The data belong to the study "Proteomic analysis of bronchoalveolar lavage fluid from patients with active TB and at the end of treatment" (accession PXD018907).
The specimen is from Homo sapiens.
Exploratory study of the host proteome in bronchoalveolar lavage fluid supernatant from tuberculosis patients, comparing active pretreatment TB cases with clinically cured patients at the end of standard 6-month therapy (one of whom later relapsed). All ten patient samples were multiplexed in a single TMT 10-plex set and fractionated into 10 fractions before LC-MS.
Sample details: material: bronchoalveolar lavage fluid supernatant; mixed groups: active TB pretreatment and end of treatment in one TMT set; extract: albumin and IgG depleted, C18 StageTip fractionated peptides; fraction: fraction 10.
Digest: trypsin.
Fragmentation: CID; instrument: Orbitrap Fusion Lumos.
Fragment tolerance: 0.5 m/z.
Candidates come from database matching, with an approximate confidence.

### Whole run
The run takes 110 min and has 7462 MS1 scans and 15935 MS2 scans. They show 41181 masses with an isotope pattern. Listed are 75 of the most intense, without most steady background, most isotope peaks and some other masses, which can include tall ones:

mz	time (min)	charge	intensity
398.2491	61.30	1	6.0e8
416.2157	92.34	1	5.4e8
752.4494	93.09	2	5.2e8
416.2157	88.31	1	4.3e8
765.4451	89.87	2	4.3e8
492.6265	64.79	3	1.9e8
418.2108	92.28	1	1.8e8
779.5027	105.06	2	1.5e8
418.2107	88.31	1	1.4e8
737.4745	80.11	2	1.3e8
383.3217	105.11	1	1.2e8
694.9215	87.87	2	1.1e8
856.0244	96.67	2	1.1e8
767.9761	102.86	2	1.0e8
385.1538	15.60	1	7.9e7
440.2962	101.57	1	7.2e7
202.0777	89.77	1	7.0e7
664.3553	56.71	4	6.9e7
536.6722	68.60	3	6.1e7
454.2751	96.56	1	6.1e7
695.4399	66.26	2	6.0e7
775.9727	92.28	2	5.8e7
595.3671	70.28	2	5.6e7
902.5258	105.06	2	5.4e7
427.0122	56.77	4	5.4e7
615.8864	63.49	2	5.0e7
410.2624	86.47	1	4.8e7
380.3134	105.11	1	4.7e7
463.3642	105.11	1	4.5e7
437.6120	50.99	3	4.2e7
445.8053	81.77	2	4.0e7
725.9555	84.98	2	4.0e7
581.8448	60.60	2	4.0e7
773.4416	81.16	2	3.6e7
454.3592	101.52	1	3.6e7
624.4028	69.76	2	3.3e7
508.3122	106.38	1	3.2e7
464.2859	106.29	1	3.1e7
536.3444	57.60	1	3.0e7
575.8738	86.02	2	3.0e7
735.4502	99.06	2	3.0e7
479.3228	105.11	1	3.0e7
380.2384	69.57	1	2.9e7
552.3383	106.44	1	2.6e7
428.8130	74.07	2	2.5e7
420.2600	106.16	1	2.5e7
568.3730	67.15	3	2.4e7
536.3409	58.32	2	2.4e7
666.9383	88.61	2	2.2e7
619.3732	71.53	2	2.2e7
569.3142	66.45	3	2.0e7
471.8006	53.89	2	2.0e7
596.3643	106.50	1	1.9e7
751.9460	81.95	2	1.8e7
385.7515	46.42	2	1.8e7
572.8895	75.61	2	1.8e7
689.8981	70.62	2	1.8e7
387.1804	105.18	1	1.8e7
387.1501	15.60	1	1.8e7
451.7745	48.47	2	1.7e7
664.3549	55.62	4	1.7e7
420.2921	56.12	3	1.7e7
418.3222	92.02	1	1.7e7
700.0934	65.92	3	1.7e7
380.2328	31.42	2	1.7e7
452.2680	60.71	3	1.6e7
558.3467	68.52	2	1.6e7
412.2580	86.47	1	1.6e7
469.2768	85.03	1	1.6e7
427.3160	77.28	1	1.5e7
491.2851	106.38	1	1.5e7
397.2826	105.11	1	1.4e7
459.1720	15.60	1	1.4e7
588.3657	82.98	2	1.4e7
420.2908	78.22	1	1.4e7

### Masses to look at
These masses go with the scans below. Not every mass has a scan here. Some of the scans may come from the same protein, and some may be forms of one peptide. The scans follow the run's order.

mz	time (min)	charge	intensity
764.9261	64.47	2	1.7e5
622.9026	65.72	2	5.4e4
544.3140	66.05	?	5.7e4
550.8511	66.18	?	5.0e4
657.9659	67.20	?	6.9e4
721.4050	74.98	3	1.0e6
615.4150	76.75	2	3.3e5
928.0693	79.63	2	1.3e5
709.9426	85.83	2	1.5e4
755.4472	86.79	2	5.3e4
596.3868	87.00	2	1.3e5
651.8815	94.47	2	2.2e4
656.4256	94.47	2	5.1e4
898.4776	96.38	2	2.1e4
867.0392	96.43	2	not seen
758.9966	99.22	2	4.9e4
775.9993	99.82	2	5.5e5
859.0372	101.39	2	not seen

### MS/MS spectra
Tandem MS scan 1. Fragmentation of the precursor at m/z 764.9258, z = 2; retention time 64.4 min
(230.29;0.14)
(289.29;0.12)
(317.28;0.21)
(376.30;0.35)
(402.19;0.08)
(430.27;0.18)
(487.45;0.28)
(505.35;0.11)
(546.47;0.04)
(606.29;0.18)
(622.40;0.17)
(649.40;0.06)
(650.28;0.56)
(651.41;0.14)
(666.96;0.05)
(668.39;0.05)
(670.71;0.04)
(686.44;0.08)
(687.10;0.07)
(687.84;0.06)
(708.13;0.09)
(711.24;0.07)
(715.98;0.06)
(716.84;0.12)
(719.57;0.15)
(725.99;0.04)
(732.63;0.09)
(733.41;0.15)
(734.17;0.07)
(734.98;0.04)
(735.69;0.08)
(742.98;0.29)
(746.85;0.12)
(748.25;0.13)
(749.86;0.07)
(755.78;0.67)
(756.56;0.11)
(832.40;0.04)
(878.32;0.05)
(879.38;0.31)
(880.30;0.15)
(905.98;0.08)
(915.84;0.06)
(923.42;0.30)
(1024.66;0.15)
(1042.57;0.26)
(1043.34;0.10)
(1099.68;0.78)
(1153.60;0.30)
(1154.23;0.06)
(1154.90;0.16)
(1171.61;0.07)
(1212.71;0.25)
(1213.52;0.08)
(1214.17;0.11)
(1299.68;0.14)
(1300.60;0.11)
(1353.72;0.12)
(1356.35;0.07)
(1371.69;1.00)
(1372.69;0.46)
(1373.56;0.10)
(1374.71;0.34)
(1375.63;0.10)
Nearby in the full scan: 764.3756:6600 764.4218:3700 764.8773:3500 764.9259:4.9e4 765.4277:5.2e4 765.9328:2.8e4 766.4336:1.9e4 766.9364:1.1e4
Peak assignments:
289.29	a1
317.28	b1
376.30	y1
402.19	a2
430.27	b2
487.45	b3
505.35	y2
606.29	y3
622.40	a4
650.28	b4
651.41	b4+i
755.78	p-H2O²⁺
879.38	y5
880.30	y5+i
923.42	b6
1024.66	b7
1042.57	y6
1099.68	y7
1153.60	b8
1212.71	y8
1213.52	y8+i
Rank 1: [TMT6plex]-SIGYLC[Carbamidomethyl]TEK[TMT6plex]
Conf.: 99%
Protein: Protein LEG1 homolog (LEG1, Q6P5S2)

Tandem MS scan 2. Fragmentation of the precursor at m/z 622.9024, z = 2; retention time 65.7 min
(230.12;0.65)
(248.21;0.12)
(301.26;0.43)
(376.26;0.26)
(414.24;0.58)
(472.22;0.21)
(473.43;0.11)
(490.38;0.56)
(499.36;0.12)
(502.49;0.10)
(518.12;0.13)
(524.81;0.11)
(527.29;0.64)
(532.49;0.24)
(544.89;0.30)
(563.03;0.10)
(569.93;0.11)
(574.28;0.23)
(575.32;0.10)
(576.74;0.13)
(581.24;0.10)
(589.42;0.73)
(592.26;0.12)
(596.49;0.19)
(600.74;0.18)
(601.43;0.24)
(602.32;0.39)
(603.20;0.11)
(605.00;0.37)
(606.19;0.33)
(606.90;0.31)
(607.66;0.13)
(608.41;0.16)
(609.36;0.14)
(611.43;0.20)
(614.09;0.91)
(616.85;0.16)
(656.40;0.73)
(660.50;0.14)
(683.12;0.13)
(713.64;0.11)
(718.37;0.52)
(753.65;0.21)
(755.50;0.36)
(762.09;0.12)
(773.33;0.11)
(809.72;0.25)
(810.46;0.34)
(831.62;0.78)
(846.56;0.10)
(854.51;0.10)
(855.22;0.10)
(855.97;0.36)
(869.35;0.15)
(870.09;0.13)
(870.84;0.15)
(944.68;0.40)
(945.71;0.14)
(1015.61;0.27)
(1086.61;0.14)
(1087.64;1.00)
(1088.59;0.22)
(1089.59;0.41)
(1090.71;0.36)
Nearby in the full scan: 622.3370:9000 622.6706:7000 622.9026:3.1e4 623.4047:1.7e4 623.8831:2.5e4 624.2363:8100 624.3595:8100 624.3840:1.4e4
Peak assignments:
301.26	b1
376.26	y1
414.24	b2
490.38	y2
499.36	a3
527.29	b3
589.42	y3
614.09	p-H2O²⁺
656.40	b4
718.37	y4
755.50	b5
831.62	y5
944.68	y6
945.71	y6+i
Rank 1: [TMT6plex]-ALLEVNK[TMT6plex]
Conf.: 99%
Protein: Mesothelin (MSLN, Q13421)

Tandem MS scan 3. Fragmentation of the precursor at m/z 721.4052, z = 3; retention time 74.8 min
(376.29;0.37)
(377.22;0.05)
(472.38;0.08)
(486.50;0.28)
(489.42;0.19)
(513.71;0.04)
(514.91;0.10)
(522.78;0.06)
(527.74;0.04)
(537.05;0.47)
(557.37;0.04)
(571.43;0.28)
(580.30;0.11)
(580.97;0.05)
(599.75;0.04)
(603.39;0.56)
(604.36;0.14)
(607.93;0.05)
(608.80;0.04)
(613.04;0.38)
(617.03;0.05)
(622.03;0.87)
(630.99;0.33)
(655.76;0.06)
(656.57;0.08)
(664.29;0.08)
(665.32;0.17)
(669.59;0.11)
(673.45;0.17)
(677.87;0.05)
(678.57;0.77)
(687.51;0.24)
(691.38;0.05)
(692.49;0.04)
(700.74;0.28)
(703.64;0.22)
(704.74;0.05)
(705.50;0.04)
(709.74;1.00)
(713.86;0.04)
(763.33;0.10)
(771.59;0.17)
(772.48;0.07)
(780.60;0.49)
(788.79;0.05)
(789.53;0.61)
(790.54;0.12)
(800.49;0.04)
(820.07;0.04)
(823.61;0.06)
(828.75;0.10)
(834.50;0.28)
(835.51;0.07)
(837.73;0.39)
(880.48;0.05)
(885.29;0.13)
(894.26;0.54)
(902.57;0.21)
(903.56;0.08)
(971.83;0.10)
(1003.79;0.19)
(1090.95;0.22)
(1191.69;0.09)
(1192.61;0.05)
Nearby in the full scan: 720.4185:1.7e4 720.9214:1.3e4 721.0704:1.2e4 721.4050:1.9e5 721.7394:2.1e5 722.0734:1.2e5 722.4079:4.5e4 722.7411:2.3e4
Peak assignments:
376.29	y1
377.22	y1+i
472.38	y2-NH3
486.50	b6²⁺
489.42	y2
537.05	b7²⁺
571.43	b8-H2O²⁺
580.30	b8²⁺
603.39	y3
604.36	y3+i
622.03	b9-H2O²⁺
630.99	b9²⁺
665.32	y10²⁺
678.57	b10-H2O²⁺
687.51	b10²⁺
691.38	y11-H2O²⁺
700.74	y11²⁺
763.33	b4
771.59	b12-H2O²⁺ or y5-H2O
780.60	b12²⁺
789.53	y5
790.54	y5+i
820.07	y13-H2O²⁺
834.50	b5
835.51	b5+i
837.73	b13²⁺
894.26	b14²⁺
902.57	y6
903.56	y6+i
1191.69	y9
1192.61	y9+i
Rank 1: [TMT6plex]-YLWAAHTSTLADNIK[TMT6plex]
Conf.: 99%
Protein: Protein LEG1 homolog (LEG1, Q6P5S2)

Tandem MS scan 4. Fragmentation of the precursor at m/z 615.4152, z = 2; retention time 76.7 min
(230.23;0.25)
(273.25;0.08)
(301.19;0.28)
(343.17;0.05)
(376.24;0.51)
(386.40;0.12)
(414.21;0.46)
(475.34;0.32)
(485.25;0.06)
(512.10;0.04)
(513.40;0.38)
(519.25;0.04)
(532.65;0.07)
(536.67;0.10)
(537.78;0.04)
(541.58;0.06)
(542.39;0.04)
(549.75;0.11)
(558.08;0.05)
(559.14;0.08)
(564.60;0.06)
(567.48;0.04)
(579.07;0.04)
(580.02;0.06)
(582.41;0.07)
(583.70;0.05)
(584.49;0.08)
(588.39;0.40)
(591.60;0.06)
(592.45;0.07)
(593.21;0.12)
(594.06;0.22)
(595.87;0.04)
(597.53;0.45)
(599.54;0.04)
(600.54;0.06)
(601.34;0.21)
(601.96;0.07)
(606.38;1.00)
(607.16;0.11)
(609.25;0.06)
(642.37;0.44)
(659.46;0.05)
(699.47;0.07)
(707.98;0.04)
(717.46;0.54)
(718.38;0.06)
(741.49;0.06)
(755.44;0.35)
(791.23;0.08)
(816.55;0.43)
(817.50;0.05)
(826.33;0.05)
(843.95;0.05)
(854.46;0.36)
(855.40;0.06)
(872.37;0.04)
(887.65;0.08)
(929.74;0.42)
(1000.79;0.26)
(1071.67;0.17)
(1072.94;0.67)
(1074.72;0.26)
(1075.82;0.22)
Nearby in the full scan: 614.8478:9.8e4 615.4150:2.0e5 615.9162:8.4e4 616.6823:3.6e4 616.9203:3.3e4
Peak assignments:
273.25	a1
301.19	b1
376.24	y1
386.40	a2
414.21	b2
475.34	y2
485.25	a3
513.40	b3
588.39	y3
606.38	p-H2O²⁺
642.37	b4
699.47	y4-H2O
717.46	y4
718.38	y4+i
755.44	b5
816.55	y5
817.50	y5+i
854.46	b6
855.40	b6+i
929.74	y6
Rank 1: [TMT6plex]-ALVELVK[TMT6plex]
Conf.: 99%
Protein: Albumin (ALB, P02768)

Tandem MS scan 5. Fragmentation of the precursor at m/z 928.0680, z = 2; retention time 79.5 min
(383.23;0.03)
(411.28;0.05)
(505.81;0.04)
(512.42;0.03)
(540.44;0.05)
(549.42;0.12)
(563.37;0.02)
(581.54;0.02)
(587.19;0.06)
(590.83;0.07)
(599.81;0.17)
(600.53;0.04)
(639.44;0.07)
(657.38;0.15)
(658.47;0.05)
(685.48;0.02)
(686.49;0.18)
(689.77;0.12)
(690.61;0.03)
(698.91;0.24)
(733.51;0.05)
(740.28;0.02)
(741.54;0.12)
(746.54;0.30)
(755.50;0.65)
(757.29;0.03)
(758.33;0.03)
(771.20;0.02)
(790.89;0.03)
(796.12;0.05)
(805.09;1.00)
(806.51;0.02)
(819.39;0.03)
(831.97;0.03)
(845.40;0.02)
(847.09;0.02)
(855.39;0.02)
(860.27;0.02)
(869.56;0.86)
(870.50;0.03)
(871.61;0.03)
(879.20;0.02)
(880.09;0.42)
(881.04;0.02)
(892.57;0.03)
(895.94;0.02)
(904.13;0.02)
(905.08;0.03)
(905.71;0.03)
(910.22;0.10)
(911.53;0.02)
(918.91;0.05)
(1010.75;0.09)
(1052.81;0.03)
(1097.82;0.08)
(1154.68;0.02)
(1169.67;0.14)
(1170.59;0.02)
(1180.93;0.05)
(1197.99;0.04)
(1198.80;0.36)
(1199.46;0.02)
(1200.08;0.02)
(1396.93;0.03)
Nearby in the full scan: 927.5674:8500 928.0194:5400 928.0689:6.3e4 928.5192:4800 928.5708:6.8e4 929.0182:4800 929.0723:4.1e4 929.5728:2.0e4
Peak assignments:
549.42	b6²⁺
599.81	b7²⁺
639.44	y6-H2O
657.38	y6
686.49	b2
698.91	b9²⁺
746.54	b10-H2O²⁺
755.50	a3
805.09	b11²⁺
869.56	b12²⁺
1010.75	b5
1097.82	b6
1169.67	y11
1170.59	y11+i
1198.80	b7
1396.93	b9
Rank 1: [TMT6plex]-K[TMT6plex]VPQVSTPTLVEV
Conf.: 99%
Protein: Albumin (ALB, P02768)

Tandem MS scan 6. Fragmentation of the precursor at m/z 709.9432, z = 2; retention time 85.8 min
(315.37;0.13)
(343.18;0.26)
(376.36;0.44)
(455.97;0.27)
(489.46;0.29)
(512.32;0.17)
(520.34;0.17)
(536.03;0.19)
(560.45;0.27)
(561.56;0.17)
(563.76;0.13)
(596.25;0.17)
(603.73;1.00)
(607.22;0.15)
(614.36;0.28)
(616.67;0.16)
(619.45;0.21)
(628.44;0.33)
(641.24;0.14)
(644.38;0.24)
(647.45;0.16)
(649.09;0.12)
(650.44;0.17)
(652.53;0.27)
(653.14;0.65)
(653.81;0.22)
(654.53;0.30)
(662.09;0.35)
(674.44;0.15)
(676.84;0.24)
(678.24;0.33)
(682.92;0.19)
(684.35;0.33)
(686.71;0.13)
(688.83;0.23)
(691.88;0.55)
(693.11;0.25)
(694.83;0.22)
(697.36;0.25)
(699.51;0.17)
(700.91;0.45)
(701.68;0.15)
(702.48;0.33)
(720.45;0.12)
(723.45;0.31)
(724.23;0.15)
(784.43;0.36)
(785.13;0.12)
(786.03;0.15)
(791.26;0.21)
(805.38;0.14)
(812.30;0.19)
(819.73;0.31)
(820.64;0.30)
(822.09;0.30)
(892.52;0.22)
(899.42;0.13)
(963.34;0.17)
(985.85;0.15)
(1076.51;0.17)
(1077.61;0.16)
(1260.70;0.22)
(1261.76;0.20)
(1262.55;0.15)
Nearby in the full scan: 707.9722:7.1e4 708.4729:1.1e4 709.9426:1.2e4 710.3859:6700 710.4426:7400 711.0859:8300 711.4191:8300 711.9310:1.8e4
Peak assignments:
315.37	a1
343.18	b1
376.36	y1
520.34	y3
596.25	b4-H2O
614.36	b4
619.45	y4
700.91	p-H2O²⁺
805.38	y5
892.52	y6
899.42	b6
963.34	y7
1076.51	y8
Rank 1: [TMT6plex]-ILASWVSGK[TMT6plex]
Conf.: 99%
Protein: E3 ubiquitin-protein ligase TRIM65 (TRIM65, Q6PJ69)

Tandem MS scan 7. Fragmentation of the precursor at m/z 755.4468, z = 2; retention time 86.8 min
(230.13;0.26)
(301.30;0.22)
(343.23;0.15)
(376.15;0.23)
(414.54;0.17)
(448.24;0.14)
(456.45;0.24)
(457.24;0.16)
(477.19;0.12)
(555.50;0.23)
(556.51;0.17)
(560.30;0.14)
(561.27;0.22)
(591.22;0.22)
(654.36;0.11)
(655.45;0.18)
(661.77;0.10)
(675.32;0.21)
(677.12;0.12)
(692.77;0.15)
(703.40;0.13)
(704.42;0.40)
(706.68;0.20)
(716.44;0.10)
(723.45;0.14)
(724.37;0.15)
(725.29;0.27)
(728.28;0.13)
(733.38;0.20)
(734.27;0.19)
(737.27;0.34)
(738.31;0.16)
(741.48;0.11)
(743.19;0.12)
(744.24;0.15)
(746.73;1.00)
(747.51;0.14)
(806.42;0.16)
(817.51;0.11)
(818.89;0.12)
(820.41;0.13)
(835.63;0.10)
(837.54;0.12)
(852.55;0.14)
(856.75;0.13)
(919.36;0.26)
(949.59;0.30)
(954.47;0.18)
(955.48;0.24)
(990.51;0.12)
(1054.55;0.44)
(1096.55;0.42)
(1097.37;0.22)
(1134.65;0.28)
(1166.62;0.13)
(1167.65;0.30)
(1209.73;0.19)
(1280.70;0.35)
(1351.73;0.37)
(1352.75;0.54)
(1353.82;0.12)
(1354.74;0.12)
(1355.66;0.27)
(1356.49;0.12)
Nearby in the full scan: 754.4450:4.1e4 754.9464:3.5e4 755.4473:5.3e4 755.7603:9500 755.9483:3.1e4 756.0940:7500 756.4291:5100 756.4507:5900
Peak assignments:
301.30	b1
376.15	y1
477.19	y2
561.27	b3
591.22	y3
675.32	b4
704.42	y4
746.73	p-H2O²⁺
806.42	b5
817.51	y5-H2O
835.63	y5
919.36	b6
949.59	y6
1096.55	y7
1097.37	y7+i
1134.65	b8
1209.73	y8
Rank 1: [TMT6plex]-AIFNMLNTK[TMT6plex]
Conf.: 99%
Protein: Caspase-1 (CASP1, P29466)

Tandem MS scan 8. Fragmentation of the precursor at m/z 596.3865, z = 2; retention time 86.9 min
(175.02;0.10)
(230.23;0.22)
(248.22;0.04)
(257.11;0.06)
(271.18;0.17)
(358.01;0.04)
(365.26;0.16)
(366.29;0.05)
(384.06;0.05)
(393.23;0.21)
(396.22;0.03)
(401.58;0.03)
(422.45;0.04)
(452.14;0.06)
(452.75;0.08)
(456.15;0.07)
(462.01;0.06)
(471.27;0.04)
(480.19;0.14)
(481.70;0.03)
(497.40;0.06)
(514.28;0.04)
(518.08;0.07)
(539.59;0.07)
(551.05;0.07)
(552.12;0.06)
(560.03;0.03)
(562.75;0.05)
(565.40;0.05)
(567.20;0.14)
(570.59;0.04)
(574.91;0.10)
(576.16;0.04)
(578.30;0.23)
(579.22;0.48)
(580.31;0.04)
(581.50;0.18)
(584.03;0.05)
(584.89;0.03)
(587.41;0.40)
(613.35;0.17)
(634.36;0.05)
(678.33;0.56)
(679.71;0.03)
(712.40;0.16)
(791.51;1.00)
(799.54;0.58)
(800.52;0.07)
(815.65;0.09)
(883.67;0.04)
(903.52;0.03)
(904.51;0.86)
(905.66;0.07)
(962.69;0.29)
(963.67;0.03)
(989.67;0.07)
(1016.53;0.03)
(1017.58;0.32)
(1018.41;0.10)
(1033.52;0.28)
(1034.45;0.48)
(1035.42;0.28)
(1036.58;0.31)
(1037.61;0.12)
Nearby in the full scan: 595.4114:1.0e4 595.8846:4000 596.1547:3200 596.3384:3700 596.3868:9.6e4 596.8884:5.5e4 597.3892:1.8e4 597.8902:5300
Peak assignments:
175.02	y1
271.18	y2-NH3
365.26	a1
393.23	b1
452.14	a2
480.19	b2
514.28	y4
579.22	b3
580.31	b3+i
587.41	p-H2O²⁺
613.35	y5
678.33	b4
712.40	y6
791.51	b5
799.54	y7
800.52	y7+i
904.51	b6
905.66	b6+i
1017.58	b7
1018.41	b7+i
Rank 1: [TMT6plex]-YSVVLLLR
Conf.: 99%
Protein: Albumin (ALB, P02768)

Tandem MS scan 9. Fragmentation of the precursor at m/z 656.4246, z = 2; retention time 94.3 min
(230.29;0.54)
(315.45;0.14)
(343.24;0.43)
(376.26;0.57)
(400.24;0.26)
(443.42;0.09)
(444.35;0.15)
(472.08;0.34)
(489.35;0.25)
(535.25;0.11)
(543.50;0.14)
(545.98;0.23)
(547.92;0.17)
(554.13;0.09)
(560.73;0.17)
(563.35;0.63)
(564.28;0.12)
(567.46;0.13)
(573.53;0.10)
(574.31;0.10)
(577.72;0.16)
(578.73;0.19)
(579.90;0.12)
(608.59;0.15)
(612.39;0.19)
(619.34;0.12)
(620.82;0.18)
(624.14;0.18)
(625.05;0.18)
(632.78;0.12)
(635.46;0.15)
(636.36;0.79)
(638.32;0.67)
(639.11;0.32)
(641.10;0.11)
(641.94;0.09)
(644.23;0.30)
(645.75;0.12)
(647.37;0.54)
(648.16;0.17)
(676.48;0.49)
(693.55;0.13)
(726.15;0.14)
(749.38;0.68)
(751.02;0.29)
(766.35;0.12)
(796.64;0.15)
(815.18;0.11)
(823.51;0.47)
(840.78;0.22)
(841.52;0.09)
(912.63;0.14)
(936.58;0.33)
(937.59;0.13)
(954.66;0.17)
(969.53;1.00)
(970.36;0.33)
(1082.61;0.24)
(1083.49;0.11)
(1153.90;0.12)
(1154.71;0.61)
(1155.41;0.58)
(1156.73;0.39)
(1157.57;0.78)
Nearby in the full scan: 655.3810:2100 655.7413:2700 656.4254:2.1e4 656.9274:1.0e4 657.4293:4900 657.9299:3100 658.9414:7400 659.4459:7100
Peak assignments:
343.24	b1
376.26	y1
400.24	b2
489.35	y2
535.25	a3
563.35	b3
564.28	b3+i
636.36	y3
647.37	p-H2O²⁺
676.48	b4
749.38	y4
823.51	b5
912.63	y5
936.58	b6
937.59	b6+i
969.53	y6
970.36	y6+i
Rank 1: [TMT6plex]-LGYLFLK[TMT6plex]
Conf.: 99%
Protein: Mesothelin (MSLN, Q13421)

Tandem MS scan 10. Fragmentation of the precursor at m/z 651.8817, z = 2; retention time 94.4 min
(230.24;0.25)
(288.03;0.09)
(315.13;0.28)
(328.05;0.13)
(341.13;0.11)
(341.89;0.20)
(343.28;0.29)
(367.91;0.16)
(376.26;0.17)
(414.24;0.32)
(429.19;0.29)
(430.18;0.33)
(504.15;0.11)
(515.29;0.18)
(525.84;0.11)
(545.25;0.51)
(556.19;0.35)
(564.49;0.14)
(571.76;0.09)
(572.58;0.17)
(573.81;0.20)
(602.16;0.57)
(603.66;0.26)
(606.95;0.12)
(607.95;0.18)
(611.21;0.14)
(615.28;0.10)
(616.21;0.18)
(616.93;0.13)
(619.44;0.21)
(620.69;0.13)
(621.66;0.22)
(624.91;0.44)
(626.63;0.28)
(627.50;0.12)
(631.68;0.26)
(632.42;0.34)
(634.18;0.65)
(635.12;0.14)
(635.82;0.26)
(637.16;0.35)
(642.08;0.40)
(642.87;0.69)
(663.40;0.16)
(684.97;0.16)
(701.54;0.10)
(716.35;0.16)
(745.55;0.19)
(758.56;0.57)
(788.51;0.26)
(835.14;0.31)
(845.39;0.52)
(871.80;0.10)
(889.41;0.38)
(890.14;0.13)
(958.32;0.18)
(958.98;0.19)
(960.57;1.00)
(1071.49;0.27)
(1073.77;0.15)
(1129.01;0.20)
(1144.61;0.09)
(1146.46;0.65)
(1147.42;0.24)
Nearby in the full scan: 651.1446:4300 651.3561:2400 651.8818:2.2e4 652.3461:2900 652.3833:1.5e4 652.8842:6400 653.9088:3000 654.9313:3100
Peak assignments:
315.13	a1
328.05	y3-NH3
343.28	b1
414.24	b2
515.29	y5
545.25	b3
602.16	b4
642.87	p-H2O²⁺
701.54	y6
758.56	y7
788.51	b5
845.39	b6
889.41	y8
958.32	b7
960.57	y9
1071.49	b8
Rank 1: [TMT6plex]-LAMGWGLLGR
Conf.: 99%
Protein: Neutrophil elastase (ELANE, P08246)

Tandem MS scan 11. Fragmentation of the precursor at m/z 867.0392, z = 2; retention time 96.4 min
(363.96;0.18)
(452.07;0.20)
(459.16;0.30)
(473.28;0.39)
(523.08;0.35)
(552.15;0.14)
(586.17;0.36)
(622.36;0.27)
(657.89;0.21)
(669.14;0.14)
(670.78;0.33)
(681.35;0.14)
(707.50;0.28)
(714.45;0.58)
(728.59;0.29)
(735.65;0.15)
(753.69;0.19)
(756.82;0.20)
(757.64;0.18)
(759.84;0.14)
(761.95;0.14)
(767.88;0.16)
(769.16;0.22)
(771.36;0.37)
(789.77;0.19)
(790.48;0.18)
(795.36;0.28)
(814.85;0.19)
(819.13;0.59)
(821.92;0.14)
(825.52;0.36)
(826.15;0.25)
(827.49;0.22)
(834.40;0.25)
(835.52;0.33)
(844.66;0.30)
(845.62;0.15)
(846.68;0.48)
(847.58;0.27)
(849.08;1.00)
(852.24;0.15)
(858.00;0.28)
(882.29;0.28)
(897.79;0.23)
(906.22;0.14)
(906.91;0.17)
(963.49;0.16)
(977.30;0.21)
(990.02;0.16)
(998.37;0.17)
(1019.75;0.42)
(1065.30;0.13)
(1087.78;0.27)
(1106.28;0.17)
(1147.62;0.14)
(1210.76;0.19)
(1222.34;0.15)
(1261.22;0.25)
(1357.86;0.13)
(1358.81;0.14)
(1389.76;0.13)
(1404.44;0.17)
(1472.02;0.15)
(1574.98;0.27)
Peak assignments:
473.28	b3
523.08	y2
586.17	b4
622.36	y3
714.45	b5
735.65	y4
827.49	b6
858.00	p-H2O²⁺
998.37	b8
1019.75	y7
1147.62	y8
1210.76	b10
1357.86	b11
Rank 1: [TMT6plex]-SGVLQLGNIVFK[TMT6plex]
Conf.: 99%
Protein: Myosin-9 (MYH9, P35579)

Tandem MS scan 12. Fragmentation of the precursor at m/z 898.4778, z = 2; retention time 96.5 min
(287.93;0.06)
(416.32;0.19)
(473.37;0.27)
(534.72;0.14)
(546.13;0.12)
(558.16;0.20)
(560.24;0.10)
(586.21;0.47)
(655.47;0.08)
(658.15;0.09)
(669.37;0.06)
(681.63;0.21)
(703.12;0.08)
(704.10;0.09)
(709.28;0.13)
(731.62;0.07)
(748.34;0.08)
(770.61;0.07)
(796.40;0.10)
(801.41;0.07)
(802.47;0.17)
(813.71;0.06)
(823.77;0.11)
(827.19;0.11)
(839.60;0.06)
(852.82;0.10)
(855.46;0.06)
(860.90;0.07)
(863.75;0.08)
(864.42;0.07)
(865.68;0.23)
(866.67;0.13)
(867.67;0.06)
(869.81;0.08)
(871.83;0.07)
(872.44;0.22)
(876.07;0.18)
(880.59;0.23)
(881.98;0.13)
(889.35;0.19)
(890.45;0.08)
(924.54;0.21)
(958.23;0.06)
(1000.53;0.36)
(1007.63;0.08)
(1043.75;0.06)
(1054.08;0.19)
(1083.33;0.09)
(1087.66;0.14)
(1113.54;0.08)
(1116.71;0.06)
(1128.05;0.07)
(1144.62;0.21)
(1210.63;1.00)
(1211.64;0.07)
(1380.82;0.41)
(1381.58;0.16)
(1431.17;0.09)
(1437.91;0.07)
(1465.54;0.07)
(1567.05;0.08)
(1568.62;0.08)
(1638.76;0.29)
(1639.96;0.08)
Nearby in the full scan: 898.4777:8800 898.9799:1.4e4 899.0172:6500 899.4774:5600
Peak assignments:
416.32	b1
473.37	b2
586.21	b3
655.47	a4
709.28	y5
796.40	b5
855.46	y6-NH3
872.44	y6
889.35	p-H2O²⁺
924.54	b6
1000.53	y7
1087.66	b7
1113.54	y8
1116.71	a8
1144.62	b8
1210.63	y9
1211.64	y9+i
1380.82	y11
Rank 1: [TMT6plex]-WGLPLQYGWQYR
Conf.: 99%
Protein: Protein LEG1 homolog (LEG1, Q6P5S2)

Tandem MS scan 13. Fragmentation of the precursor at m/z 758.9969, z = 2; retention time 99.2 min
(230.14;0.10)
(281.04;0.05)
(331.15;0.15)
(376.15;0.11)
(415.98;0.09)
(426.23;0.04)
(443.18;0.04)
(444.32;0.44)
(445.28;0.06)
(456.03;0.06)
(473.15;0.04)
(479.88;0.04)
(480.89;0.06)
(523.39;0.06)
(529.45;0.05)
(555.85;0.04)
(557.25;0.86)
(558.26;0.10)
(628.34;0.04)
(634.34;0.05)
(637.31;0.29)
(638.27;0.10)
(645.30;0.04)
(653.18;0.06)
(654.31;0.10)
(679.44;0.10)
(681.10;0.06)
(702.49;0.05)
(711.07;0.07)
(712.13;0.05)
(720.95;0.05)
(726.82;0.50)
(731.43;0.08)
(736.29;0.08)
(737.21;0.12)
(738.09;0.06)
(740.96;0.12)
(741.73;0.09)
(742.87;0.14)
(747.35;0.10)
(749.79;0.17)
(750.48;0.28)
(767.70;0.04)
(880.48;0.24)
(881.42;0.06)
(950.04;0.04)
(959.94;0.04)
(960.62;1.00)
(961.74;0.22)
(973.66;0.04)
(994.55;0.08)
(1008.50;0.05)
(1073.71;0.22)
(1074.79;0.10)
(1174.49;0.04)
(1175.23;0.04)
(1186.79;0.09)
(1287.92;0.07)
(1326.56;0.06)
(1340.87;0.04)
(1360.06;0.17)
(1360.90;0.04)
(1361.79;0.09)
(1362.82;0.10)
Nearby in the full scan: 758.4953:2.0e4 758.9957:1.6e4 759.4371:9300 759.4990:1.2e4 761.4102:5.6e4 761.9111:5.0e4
Peak assignments:
331.15	b1
376.15	y1
426.23	b2-H2O
444.32	b2
445.28	b2+i
480.89	y6²⁺
523.39	y2
529.45	a3
557.25	b3
558.26	b3+i
637.31	y3
638.27	y3+i
654.31	b4
749.79	p-H2O²⁺
880.48	b6
881.42	b6+i
960.62	y6
961.74	y6+i
994.55	b7
1073.71	y7
1074.79	y7+i
1186.79	y8
Rank 1: [TMT6plex]-TILPLINFK[TMT6plex]
Conf.: 99%
Protein: 1-phosphatidylinositol 4,5-bisphosphate phosphodiesterase gamma-2 (PLCG2, P16885)

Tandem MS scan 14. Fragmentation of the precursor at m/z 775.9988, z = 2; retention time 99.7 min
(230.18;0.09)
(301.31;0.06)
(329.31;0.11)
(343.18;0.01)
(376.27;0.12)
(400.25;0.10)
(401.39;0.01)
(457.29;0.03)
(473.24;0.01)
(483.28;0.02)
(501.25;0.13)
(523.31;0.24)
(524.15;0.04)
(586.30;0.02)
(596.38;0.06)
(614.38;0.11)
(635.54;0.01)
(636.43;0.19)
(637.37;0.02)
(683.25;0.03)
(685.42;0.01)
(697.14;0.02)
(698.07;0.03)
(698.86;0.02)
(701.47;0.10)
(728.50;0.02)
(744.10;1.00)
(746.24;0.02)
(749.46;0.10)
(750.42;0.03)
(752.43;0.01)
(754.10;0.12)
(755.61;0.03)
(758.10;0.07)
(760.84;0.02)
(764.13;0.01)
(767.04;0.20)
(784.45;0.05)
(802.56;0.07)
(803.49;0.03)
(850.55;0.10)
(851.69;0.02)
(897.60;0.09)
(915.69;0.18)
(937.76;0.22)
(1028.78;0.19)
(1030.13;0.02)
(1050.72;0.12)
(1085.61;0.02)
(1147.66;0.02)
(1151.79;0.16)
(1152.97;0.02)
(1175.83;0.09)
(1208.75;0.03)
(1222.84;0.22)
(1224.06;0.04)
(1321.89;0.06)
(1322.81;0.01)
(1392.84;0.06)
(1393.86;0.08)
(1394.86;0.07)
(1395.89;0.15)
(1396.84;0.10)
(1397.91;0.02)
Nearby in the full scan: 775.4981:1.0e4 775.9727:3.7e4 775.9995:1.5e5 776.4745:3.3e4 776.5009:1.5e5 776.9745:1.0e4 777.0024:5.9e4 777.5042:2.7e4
Peak assignments:
301.31	a1
329.31	b1
376.27	y1
400.25	b2
401.39	b2+i
501.25	b3
523.31	y2
524.15	y2+i
596.38	b4-H2O
614.38	b4
636.43	y3
637.37	y3+i
701.47	b5
749.46	y4
750.42	y4+i
767.04	p-H2O²⁺
784.45	b6-H2O
802.56	b6
803.49	b6+i
850.55	y5
851.69	y5+i
897.60	b7-H2O
915.69	b7
937.76	y6
1028.78	b8
1050.72	y7
1147.66	a9
1151.79	y8
1152.97	y8+i
1175.83	b9
1222.84	y9
Rank 1: [TMT6plex]-VATLSTLLFK[TMT6plex]
Conf.: 99%
Protein: V-set and immunoglobulin domain-containing protein 4 (VSIG4, Q9Y279)

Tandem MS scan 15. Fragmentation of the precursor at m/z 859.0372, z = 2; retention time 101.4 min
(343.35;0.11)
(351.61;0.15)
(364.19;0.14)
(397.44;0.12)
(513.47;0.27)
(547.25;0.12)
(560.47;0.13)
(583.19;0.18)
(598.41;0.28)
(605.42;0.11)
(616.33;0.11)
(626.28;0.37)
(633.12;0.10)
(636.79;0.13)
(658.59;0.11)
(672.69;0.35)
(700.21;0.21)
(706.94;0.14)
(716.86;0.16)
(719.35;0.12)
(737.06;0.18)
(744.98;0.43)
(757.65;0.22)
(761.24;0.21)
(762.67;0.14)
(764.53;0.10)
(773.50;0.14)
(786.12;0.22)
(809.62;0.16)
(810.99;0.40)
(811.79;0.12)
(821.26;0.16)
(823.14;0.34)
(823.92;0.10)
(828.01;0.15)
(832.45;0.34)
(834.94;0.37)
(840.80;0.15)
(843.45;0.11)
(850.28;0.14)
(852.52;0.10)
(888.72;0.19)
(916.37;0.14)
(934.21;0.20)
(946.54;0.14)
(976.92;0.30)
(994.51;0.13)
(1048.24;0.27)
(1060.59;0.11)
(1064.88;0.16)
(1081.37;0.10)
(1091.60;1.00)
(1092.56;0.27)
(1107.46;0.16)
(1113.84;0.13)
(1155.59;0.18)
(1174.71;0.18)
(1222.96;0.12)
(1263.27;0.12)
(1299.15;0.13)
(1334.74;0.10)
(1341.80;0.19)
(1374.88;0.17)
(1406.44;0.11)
Peak assignments:
343.35	b1
513.47	b3
598.41	a4
626.28	b4
850.28	p-H2O²⁺
994.51	y7 or b8
1091.60	y8
1092.56	y8+i
1341.80	b11
1374.88	y11
Rank 1: [TMT6plex]-IIGIPSPSSLFK[TMT6plex]
Conf.: 99%
Protein: Protein furry homolog-like (FRYL, O94915)

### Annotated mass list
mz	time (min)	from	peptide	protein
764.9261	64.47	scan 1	[TMT6plex]-SIGYLC[Carbamidomethyl]TEK[TMT6plex]	LEG1
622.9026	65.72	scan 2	[TMT6plex]-ALLEVNK[TMT6plex]	MSLN
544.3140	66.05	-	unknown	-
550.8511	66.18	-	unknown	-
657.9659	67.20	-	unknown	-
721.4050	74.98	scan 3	[TMT6plex]-YLWAAHTSTLADNIK[TMT6plex]	LEG1
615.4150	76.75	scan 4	[TMT6plex]-ALVELVK[TMT6plex]	ALB
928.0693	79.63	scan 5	[TMT6plex]-K[TMT6plex]VPQVSTPTLVEV	ALB
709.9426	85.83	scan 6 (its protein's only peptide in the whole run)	[TMT6plex]-ILASWVSGK[TMT6plex]	TRIM65 (rests on one peptide)
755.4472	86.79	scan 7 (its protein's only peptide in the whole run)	[TMT6plex]-AIFNMLNTK[TMT6plex]	CASP1 (rests on one peptide)
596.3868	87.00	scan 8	[TMT6plex]-YSVVLLLR	ALB
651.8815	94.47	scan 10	[TMT6plex]-LAMGWGLLGR	ELANE
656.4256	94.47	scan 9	[TMT6plex]-LGYLFLK[TMT6plex]	MSLN
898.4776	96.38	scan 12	[TMT6plex]-WGLPLQYGWQYR	LEG1
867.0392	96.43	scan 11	[TMT6plex]-SGVLQLGNIVFK[TMT6plex]	MYH9
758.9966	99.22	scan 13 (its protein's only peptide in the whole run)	[TMT6plex]-TILPLINFK[TMT6plex]	PLCG2 (rests on one peptide)
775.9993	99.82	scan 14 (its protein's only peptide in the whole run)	[TMT6plex]-VATLSTLLFK[TMT6plex]	VSIG4 (rests on one peptide)
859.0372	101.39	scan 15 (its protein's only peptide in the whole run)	[TMT6plex]-IIGIPSPSSLFK[TMT6plex]	FRYL (rests on one peptide)

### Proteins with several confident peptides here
- Scans 1, 3 and 12: 3 peptides of Protein LEG1 homolog (LEG1, Q6P5S2). These scans cover residues 88-99, 206-220 and 303-311 of its 330 residues.
- Scans 2 and 9: 2 peptides of Mesothelin (MSLN, Q13421). These scans cover residues 372-378 and 397-403 of its 630 residues.
- Scans 4, 5 and 8: 3 peptides of Albumin (ALB, P02768). These scans cover residues 365-372, 438-450 and 552-558 of its 609 residues.